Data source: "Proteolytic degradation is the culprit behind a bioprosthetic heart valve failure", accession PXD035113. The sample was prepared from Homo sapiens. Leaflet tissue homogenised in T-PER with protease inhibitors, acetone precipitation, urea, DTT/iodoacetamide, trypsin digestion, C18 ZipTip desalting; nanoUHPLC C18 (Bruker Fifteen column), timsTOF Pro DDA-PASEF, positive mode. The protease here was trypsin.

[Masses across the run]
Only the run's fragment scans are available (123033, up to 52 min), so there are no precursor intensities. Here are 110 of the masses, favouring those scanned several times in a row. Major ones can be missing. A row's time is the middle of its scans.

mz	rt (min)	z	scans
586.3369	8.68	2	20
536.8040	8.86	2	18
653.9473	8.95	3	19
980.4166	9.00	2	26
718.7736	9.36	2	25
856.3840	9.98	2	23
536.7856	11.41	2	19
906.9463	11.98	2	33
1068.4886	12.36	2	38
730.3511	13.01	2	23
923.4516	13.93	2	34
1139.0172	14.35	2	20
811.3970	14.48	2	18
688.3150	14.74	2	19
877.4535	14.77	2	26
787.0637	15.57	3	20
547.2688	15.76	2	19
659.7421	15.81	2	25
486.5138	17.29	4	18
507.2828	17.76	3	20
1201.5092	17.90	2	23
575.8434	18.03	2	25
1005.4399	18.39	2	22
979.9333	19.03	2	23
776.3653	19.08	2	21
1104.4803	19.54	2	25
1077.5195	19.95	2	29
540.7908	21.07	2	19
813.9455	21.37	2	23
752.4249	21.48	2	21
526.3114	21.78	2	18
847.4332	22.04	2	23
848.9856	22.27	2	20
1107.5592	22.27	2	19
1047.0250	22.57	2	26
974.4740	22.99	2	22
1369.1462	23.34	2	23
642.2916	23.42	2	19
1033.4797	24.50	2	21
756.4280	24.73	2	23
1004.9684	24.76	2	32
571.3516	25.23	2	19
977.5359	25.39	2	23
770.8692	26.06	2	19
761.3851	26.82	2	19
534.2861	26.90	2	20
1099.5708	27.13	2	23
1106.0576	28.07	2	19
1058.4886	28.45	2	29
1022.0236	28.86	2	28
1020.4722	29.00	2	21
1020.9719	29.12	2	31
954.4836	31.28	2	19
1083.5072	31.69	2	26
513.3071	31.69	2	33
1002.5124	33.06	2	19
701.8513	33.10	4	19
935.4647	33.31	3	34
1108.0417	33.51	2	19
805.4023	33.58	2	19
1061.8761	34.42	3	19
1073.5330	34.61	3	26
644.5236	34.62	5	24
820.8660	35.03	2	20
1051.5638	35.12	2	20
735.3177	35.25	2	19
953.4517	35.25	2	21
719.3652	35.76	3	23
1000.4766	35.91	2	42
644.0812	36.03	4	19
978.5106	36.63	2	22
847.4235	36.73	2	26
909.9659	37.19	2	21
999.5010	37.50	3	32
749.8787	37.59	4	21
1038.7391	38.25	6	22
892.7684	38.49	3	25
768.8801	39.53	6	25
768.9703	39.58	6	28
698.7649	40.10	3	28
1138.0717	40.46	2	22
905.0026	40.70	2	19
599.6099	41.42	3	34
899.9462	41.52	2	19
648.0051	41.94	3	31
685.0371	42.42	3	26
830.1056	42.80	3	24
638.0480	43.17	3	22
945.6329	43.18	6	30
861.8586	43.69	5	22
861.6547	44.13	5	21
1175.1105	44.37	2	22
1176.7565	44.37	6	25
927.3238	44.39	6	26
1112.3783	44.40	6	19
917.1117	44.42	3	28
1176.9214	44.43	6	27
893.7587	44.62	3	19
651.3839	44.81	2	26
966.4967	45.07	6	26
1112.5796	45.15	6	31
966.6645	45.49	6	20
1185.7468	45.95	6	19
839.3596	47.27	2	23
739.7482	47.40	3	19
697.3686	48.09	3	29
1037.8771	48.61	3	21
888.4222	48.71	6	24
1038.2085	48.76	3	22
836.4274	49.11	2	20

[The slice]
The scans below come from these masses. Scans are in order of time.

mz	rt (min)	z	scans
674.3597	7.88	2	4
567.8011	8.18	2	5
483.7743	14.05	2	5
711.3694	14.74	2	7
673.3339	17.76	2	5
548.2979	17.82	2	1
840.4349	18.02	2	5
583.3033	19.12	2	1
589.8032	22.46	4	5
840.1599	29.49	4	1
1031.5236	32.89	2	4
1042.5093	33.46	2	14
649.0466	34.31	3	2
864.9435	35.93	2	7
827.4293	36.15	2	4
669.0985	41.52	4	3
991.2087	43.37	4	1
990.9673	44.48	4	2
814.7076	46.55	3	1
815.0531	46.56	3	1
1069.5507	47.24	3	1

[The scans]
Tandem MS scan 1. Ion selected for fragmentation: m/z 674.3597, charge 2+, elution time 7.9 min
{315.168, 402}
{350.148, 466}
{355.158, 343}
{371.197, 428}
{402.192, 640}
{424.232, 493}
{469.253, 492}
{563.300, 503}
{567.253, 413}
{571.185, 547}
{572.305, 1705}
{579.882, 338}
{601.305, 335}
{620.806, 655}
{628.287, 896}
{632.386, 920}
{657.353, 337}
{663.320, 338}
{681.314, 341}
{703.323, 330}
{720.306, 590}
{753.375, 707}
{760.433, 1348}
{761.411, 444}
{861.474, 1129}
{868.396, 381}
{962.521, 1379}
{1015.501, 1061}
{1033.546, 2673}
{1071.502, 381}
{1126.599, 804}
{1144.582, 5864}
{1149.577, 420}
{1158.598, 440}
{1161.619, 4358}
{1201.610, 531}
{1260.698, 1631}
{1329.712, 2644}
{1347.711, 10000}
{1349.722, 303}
Top candidate: SVQATTENKELK (prob. 0.99)
Assigned peaks: 315.168 -> b3 | 572.305 -> y10-H2O++ | 601.305 -> b11++ | 760.433 -> y6 | 861.474 -> y7 | 962.521 -> y8 | 1033.546 -> y9 | 1071.502 -> b10-NH3 | 1144.582 -> y10-NH3 | 1161.619 -> y10 | 1201.610 -> b11 | 1260.698 -> y11 | 1347.711 -> precursor

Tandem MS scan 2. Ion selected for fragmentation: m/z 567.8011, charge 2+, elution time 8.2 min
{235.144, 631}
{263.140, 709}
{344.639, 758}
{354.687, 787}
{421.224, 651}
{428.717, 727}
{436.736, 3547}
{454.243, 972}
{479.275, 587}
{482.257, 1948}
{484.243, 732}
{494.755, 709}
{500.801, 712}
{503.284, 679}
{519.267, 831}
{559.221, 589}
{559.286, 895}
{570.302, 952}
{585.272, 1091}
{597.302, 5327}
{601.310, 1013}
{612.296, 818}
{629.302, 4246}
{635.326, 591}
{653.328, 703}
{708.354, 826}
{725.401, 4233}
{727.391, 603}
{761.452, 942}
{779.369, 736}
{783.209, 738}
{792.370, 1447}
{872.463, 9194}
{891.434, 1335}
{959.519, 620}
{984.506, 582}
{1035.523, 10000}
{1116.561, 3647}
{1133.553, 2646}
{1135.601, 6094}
Top candidate: VYFKDTHPK (prob. 0.99)
Assigned peaks: 235.144 -> a2 | 263.140 -> b2 | 354.687 -> y6-NH3++ | 436.736 -> y7++ | 494.755 -> b8++ | 559.286 -> precursor-NH3++ | 597.302 -> y5 | 635.326 -> b5-H2O | 653.328 -> b5 | 708.354 -> y6-NH3 | 725.401 -> y6 | 872.463 -> y7 | 891.434 -> b7 | 1035.523 -> y8

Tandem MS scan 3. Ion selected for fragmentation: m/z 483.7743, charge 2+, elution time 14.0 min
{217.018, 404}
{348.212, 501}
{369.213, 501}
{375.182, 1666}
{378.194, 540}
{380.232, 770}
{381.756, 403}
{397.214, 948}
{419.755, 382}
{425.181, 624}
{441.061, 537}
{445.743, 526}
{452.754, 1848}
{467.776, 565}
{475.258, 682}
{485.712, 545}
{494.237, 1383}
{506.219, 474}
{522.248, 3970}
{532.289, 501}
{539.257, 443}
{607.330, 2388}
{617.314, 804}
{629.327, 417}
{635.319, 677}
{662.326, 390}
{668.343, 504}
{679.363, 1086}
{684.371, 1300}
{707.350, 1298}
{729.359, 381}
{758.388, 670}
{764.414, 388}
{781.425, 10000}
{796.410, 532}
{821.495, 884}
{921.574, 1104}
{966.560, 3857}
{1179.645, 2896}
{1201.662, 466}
Top candidate: K(cam)PYNFLK (prob. 0.55); alternatively (cam)-KPYNFLK (prob. 0.35)
Too few site-determining ions to place the modification firmly.
Assigned peaks, taking the likeliest candidate: 425.181 -> YNF internal | 475.258 -> precursor-NH3++ | 635.319 -> PYNFL internal | 684.371 -> y5 | 707.350 -> b5 | 781.425 -> y6

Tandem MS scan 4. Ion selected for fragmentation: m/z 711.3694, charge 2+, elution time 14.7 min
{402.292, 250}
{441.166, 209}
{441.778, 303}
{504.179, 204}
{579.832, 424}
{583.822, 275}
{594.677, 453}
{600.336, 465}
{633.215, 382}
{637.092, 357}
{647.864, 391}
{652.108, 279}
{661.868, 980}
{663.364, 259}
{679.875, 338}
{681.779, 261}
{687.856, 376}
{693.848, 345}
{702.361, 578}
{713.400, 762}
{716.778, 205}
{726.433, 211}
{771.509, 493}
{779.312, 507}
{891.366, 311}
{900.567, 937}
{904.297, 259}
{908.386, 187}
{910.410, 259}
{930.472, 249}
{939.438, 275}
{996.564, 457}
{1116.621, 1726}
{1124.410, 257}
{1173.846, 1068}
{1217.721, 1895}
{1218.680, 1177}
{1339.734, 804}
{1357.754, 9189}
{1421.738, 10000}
Top candidate: GM(ox)TSEEKEILIR (prob. 0.90)
Assigned peaks: 441.778 -> y7-H2O++ | 504.179 -> b5-H2O | 600.336 -> y10-H2O++ | 633.215 -> b6-H2O | 702.361 -> precursor-H2O++ | 771.509 -> y6 | 779.312 -> b7 | 900.567 -> y7 | 1116.621 -> y9 | 1421.738 -> precursor

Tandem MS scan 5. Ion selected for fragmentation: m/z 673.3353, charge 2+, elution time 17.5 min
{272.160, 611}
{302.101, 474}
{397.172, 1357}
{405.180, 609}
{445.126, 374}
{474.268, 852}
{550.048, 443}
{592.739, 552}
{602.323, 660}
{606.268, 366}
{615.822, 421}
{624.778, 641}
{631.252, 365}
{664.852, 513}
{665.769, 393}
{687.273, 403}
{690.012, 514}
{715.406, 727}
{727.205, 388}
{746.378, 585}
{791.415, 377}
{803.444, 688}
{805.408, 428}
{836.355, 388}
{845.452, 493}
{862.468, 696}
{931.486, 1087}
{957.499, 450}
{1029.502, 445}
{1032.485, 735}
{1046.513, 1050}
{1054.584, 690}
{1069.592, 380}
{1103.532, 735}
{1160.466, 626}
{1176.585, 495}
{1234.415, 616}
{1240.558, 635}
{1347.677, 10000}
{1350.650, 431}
Top candidate: (cam)-ELDESLQVAER (prob. 0.30); alternatively ELD(cam)ESLQVAER (prob. 0.25); alternatively E(cam)LDESLQVAER (prob. 0.15)
Too few site-determining ions to place the modification firmly.
Assigned peaks, taking the likeliest candidate: 272.160 -> a2 | 397.172 -> b3-H2O | 474.268 -> y4 | 602.323 -> y5 | 631.252 -> b5 | 715.406 -> y6 | 931.486 -> y8 | 1029.502 -> y9-NH3 | 1046.513 -> y9

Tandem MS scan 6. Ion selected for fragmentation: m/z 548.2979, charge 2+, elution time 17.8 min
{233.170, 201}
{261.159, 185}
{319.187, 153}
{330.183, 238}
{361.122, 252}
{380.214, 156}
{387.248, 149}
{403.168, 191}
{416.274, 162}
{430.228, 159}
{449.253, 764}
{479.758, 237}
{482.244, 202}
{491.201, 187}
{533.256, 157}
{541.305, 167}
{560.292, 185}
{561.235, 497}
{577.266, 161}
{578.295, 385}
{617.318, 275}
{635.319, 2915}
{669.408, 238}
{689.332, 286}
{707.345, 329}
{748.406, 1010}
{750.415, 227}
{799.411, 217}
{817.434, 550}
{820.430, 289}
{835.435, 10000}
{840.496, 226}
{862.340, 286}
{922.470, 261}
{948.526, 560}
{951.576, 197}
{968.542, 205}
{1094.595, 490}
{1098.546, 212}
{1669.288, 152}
Top candidate: FISLGEACKK (prob. 0.99)
Assigned peaks: 261.159 -> b2 | 330.183 -> b3-H2O | 449.253 -> y4 | 560.292 -> y5-H2O | 578.295 -> y5 | 617.318 -> y6-H2O | 635.319 -> y6 | 748.406 -> y7 | 817.434 -> y8-H2O | 835.435 -> y8 | 948.526 -> y9

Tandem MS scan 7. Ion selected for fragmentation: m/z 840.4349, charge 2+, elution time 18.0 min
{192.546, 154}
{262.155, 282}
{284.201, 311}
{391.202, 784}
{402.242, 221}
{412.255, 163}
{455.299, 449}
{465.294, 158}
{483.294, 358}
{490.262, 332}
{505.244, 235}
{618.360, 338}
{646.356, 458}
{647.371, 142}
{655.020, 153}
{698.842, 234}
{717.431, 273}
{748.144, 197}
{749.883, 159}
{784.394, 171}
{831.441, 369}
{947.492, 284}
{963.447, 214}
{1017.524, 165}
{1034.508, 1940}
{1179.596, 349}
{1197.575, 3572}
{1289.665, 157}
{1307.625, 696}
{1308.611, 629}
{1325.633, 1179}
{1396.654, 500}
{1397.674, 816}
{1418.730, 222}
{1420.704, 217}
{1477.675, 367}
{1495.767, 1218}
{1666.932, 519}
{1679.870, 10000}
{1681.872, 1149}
Top candidate: IAVAQYSDDVKVESR (prob. 0.99)
Assigned peaks: 262.155 -> y2 | 284.201 -> b3 | 455.299 -> a5 | 483.294 -> b5 | 490.262 -> y4 | 618.360 -> y5 | 646.356 -> b6 | 698.842 -> y12++ | 717.431 -> y6 | 831.441 -> precursor-H2O++ | 947.492 -> y8 | 963.447 -> b9 | 1034.508 -> y9 | 1197.575 -> y10 | 1289.665 -> b12 | 1307.625 -> y11-H2O | 1308.611 -> y11-NH3 | 1325.633 -> y11 | 1396.654 -> y12 | 1418.730 -> b13 | 1495.767 -> y13 | 1679.870 -> precursor

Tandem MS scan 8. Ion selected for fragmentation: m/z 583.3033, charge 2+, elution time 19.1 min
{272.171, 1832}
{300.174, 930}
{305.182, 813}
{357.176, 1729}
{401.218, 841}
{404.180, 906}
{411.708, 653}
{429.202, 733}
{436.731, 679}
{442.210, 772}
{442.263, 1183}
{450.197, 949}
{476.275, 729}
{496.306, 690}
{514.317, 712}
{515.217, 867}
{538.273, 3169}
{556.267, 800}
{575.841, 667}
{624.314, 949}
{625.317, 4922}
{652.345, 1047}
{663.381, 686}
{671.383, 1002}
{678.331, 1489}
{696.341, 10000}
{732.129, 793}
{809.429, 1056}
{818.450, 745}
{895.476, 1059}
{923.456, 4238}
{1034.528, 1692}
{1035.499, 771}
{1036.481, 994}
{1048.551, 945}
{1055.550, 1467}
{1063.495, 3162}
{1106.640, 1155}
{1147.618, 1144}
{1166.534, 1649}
Top candidate: LENIASHEPR (prob. 0.99)
Assigned peaks: 272.171 -> y2 | 357.176 -> b3 | 401.218 -> y3 | 538.273 -> y4 | 625.317 -> y5 | 678.331 -> y6-H2O | 696.341 -> y6 | 809.429 -> y7 | 923.456 -> y8 | 1035.499 -> y9-NH3

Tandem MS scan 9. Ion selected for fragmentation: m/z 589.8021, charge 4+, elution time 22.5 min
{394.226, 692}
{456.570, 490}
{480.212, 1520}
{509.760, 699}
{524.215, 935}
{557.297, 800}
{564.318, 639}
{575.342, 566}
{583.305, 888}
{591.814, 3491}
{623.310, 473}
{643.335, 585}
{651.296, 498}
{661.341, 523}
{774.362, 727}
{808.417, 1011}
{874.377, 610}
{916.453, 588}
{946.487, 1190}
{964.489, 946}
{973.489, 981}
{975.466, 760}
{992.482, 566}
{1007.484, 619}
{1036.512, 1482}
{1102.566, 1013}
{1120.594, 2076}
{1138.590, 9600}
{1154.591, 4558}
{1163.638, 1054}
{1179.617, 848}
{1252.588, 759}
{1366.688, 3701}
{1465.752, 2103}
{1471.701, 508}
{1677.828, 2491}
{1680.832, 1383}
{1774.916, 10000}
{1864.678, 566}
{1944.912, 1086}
Top candidate: QLGLP(ox)GPPDVPDHAAYHPFRR (prob. 0.35)
Assigned peaks: 480.212 -> P(ox)GPPD internal | 564.318 -> b6-H2O | 575.342 -> y4 | 661.341 -> b13-H2O++ | 916.453 -> y16++ | 946.487 -> y7 | 973.489 -> b10-NH3 | 1154.591 -> y9 | 1252.588 -> y10-NH3 | 1366.688 -> y11 | 1465.752 -> y12 | 1677.828 -> y14 | 1944.912 -> y17

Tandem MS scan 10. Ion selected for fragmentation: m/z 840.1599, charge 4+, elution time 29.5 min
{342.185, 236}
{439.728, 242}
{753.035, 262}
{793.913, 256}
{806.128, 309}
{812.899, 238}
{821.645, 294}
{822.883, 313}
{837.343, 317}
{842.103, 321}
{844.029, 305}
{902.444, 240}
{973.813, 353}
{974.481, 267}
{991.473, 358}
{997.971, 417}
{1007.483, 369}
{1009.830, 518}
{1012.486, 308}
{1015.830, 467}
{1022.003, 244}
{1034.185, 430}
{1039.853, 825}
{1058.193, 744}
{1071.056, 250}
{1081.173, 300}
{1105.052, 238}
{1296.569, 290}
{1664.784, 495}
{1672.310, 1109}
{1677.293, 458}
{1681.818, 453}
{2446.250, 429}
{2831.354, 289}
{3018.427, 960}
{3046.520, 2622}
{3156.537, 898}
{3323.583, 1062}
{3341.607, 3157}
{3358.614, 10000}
Top candidate: unassigned

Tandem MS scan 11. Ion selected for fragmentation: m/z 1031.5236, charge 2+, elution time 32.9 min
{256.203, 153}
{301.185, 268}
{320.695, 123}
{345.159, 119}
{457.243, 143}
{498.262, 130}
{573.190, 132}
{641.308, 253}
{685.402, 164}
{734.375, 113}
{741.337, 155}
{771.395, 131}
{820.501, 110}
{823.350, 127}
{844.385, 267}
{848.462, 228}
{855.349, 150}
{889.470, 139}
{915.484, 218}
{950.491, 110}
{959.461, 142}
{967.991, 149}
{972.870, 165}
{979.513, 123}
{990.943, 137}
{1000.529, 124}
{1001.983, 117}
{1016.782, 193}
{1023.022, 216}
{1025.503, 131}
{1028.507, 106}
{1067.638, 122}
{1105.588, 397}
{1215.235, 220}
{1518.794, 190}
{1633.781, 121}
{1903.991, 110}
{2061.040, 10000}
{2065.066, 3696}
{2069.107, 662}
Top candidate: none found

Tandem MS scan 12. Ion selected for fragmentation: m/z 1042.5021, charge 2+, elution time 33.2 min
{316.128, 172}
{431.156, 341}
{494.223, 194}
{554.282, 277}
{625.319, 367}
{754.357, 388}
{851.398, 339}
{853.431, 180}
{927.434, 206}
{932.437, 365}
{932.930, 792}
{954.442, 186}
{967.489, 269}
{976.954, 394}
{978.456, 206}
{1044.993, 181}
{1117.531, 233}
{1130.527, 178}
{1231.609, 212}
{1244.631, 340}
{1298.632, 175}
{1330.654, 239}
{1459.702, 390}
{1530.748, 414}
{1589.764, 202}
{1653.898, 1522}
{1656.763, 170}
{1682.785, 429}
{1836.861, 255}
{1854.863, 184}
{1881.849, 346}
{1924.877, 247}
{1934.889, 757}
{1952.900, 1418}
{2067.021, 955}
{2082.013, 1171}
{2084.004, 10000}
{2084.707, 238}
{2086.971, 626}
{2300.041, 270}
Top candidate: WEDPGKQLYNVEATSYAL (prob. 0.99)
Assigned peaks: 316.128 -> b2 | 431.156 -> b3 | 554.282 -> y5 | 625.319 -> y6 | 754.357 -> y7 | 851.398 -> b15-NH3++ | 853.431 -> y8 | 932.437 -> b16-H2O++ | 932.930 -> b16-NH3++ | 967.489 -> y9 | 976.954 -> b17++ | 1117.531 -> b9 | 1130.527 -> y10 | 1330.654 -> b11 | 1459.702 -> b12 | 1530.748 -> b13 | 1881.849 -> b16 | 1934.889 -> b17-H2O | 1952.900 -> b17 | 2084.004 -> precursor

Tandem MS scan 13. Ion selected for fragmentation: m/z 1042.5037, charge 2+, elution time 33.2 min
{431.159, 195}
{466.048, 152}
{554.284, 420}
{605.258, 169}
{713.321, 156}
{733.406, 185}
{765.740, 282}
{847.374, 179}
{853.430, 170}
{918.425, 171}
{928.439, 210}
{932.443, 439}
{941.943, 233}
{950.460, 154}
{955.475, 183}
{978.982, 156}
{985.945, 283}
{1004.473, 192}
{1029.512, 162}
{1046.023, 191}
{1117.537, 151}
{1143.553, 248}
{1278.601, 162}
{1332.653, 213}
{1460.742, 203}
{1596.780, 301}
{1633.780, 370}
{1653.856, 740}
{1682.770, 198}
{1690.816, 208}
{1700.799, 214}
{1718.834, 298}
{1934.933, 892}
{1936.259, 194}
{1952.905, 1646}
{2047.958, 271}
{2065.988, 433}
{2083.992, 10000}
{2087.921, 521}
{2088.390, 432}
The same precursor as scan 12 and at about the same time. Recurring here: scan 12's b3, b9, b17, y5 and y8.
Top candidate: WEDPGKQLYNVEATSYAL (prob. 0.90)
Assigned peaks: 431.159 -> b3 | 554.284 -> y5 | 713.321 -> b6 | 853.430 -> y8 | 932.443 -> b16-H2O++ | 950.460 -> y9-NH3 | 1117.537 -> b9 | 1653.856 -> y15 | 1690.816 -> a15 | 1700.799 -> b15-H2O | 1718.834 -> b15 | 1952.905 -> b17

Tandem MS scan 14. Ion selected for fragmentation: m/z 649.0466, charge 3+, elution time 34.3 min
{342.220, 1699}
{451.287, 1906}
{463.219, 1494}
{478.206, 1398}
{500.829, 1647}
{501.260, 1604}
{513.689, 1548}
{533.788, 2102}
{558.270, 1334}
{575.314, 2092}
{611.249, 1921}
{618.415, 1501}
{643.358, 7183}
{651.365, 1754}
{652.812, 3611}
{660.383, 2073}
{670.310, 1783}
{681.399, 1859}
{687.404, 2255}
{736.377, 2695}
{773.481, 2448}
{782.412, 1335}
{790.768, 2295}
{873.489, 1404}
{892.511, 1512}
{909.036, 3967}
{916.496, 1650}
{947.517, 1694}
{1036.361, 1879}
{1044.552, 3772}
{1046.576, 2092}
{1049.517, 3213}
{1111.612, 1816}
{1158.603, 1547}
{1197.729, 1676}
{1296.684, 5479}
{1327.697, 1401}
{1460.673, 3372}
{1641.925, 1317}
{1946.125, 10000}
Top candidate: KAFDIC(cam)PLVKIDTALIK (prob. 0.90)
Assigned peaks: 451.287 -> y8++ | 500.829 -> y9++ | 575.314 -> b5 | 643.358 -> b11++ | 660.383 -> y6 | 773.481 -> y7 | 873.489 -> y15++ | 1044.552 -> b9

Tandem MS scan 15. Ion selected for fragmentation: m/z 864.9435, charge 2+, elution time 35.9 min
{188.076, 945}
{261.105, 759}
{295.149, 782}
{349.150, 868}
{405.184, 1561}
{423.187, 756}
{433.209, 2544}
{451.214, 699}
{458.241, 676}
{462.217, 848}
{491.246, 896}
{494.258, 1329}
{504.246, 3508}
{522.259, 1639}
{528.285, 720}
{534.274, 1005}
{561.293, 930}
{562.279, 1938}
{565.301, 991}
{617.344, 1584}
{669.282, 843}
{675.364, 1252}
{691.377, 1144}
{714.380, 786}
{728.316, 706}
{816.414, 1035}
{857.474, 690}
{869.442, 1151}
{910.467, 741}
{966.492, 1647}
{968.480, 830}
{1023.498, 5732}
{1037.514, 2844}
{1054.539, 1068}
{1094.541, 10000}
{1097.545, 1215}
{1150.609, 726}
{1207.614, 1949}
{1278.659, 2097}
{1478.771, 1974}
Top candidate: not identified

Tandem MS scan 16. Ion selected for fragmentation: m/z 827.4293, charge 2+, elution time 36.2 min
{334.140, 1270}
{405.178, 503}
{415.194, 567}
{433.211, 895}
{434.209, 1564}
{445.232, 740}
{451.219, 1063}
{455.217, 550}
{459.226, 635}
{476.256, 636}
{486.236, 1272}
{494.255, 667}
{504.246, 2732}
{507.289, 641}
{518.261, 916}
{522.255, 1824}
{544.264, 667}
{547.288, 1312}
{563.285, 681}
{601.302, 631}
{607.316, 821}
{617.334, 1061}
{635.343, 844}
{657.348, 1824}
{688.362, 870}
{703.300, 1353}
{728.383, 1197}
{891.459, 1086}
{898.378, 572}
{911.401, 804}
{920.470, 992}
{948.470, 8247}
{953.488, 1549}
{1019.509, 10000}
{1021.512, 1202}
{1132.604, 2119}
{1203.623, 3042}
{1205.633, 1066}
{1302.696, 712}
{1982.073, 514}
Top candidate: no reliable match

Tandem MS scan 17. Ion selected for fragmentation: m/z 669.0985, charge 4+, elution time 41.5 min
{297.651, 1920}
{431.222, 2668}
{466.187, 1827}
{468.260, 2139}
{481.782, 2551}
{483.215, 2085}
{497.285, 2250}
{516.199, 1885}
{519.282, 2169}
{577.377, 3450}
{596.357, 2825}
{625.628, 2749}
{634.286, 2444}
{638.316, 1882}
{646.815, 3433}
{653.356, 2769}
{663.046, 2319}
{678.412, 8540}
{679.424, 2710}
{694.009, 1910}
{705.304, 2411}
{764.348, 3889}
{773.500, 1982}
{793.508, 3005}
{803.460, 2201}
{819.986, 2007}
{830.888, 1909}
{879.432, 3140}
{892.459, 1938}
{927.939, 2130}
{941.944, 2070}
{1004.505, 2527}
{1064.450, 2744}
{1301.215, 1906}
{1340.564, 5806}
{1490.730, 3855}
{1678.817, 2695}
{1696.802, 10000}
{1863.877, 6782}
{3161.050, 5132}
Top candidate: KADGSYAAWLSRDSSTWLTAFVLK (prob. 0.60)
Assigned peaks: 577.377 -> y5 | 678.412 -> y6 | 764.348 -> b8 | 773.500 -> y7-H2O | 941.944 -> b17++ | 1490.730 -> b14-H2O | 1696.802 -> b16

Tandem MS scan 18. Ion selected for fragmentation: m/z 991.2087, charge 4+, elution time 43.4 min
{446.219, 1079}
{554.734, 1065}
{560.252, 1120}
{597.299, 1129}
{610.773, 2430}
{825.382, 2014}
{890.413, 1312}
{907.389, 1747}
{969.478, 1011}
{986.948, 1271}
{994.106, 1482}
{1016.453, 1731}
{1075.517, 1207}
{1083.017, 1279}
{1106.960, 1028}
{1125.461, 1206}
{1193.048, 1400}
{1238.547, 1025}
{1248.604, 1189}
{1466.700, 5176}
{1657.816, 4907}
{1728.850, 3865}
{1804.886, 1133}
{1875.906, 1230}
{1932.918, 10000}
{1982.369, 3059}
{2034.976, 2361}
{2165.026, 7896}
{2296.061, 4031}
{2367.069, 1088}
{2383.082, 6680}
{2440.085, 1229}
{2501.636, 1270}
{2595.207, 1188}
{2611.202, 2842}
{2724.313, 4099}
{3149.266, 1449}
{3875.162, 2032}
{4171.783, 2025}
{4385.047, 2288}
Top candidate: YRGDQDATMSILDISMMTGFAPDTDDLKQLAN(deam)GVDR (prob. 0.60); alternatively YRGDQDATMSILDISMMTGFAPDTDDLKQ(deam)LANGVDR (prob. 0.05)
Too few site-determining ions to place the modification firmly.
Assigned peaks, taking the likeliest candidate: 610.773 -> b11-H2O++ | 825.382 -> b15-NH3++ | 890.413 -> b16-H2O++ | 907.389 -> b8 | 986.948 -> precursor-NH3++++ | 1083.017 -> y20++ | 1125.461 -> b10 | 1193.048 -> b22-NH3++ | 1238.547 -> b11 | 1248.604 -> y23++ | 1657.816 -> y15 | 1728.850 -> y16 | 1875.906 -> y17 | 1932.918 -> y18 | 2165.026 -> y20 | 2296.061 -> y21 | 2383.082 -> y22 | 2611.202 -> y24 | 2724.313 -> y25

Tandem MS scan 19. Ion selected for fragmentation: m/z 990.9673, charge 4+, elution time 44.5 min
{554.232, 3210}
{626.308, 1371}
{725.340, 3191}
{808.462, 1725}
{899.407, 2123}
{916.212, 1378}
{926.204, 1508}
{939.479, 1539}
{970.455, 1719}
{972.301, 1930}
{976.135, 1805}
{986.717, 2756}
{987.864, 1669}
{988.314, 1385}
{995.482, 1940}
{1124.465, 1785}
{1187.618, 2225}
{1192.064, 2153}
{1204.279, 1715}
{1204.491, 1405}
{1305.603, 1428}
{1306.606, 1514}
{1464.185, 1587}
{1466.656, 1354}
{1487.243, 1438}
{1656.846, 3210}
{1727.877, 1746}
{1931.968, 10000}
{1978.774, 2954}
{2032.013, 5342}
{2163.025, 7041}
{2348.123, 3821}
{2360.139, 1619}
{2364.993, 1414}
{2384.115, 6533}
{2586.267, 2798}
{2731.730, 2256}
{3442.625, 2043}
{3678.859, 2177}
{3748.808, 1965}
Top candidate: YRGDQDATMSILDISMMTGFAPDTDDLKQLANGVDR (prob. 0.60)
Assigned peaks: 554.232 -> b10-H2O++ | 899.407 -> b16++ | 986.717 -> precursor-NH3++++ | 1305.603 -> y24++ | 1466.656 -> b13 | 1656.846 -> y15 | 1727.877 -> y16 | 1931.968 -> y18 | 2384.115 -> b22-H2O

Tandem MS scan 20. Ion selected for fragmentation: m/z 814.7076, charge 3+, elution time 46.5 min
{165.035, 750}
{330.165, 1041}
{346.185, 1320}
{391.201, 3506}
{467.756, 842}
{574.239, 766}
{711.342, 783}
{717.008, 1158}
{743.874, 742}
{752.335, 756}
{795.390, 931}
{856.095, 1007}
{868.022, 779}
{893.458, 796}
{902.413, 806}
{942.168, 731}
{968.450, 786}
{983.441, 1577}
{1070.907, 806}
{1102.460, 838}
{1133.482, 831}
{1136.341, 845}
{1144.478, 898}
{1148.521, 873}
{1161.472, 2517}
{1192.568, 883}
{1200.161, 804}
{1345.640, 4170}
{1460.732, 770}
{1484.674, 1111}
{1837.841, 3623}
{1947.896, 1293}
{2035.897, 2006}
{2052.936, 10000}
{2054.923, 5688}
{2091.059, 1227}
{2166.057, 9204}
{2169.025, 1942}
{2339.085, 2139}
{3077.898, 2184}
Top candidate: no peptide assigned

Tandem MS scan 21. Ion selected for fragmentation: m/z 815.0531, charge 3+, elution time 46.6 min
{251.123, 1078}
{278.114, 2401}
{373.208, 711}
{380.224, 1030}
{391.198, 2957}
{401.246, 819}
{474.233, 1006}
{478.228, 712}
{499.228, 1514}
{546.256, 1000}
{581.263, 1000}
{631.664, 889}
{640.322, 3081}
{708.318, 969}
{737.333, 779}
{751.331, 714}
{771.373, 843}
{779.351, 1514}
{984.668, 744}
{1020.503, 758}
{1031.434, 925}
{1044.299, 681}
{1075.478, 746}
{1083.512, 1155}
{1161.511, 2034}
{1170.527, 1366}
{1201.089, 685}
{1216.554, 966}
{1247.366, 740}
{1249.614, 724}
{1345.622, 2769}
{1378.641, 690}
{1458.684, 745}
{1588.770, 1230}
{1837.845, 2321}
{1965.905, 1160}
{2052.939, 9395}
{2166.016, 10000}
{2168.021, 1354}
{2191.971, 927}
Top candidate: NYISQYSEIAIQMMMHMQPK (prob. 0.90)
Assigned peaks: 278.114 -> b2 | 391.198 -> b3 | 478.228 -> b4 | 581.263 -> y9++ | 640.322 -> y5 | 751.331 -> b6-H2O | 771.373 -> y6 | 1083.512 -> y18++ | 1161.511 -> y9 | 1345.622 -> y11 | 1837.845 -> y15 | 1965.905 -> y16 | 2052.939 -> y17 | 2166.016 -> y18

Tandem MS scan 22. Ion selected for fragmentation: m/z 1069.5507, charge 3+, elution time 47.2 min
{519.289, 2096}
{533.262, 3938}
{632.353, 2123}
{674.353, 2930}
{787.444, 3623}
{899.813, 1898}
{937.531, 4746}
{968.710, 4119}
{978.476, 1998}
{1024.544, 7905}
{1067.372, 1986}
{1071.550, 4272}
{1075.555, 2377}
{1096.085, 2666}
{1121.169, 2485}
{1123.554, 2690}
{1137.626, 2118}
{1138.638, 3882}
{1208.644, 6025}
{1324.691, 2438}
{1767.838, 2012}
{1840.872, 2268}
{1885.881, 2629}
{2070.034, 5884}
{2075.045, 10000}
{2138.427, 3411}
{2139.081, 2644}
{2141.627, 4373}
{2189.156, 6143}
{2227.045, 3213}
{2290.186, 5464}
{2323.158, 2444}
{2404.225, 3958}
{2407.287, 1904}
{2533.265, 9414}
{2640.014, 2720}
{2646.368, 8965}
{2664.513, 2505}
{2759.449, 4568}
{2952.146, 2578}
Top candidate: not identified

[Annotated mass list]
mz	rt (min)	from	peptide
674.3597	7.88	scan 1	SVQATTENKELK
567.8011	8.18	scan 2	VYFKDTHPK
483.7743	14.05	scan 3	K(cam)PYNFLK (site uncertain)
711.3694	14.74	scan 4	GM(ox)TSEEKEILIR
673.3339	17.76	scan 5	(cam)-ELDESLQVAER (only a guess)
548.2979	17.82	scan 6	FISLGEACKK
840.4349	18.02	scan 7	IAVAQYSDDVKVESR
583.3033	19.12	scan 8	LENIASHEPR
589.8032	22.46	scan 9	QLGLP(ox)GPPDVPDHAAYHPFRR (only a guess)
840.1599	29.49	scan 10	unknown
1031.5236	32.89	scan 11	unknown
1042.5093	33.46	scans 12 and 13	WEDPGKQLYNVEATSYAL
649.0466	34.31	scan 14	KAFDIC(cam)PLVKIDTALIK
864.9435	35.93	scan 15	unknown
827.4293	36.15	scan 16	unknown
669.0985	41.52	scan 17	KADGSYAAWLSRDSSTWLTAFVLK (uncertain)
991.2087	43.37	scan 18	YRGDQDATMSILDISMMTGFAPDTDDLKQLAN(deam)GVDR (uncertain)
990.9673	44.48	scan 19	YRGDQDATMSILDISMMTGFAPDTDDLKQLANGVDR (uncertain)
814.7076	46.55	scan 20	unknown
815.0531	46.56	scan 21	NYISQYSEIAIQMMMHMQPK
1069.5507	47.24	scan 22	unknown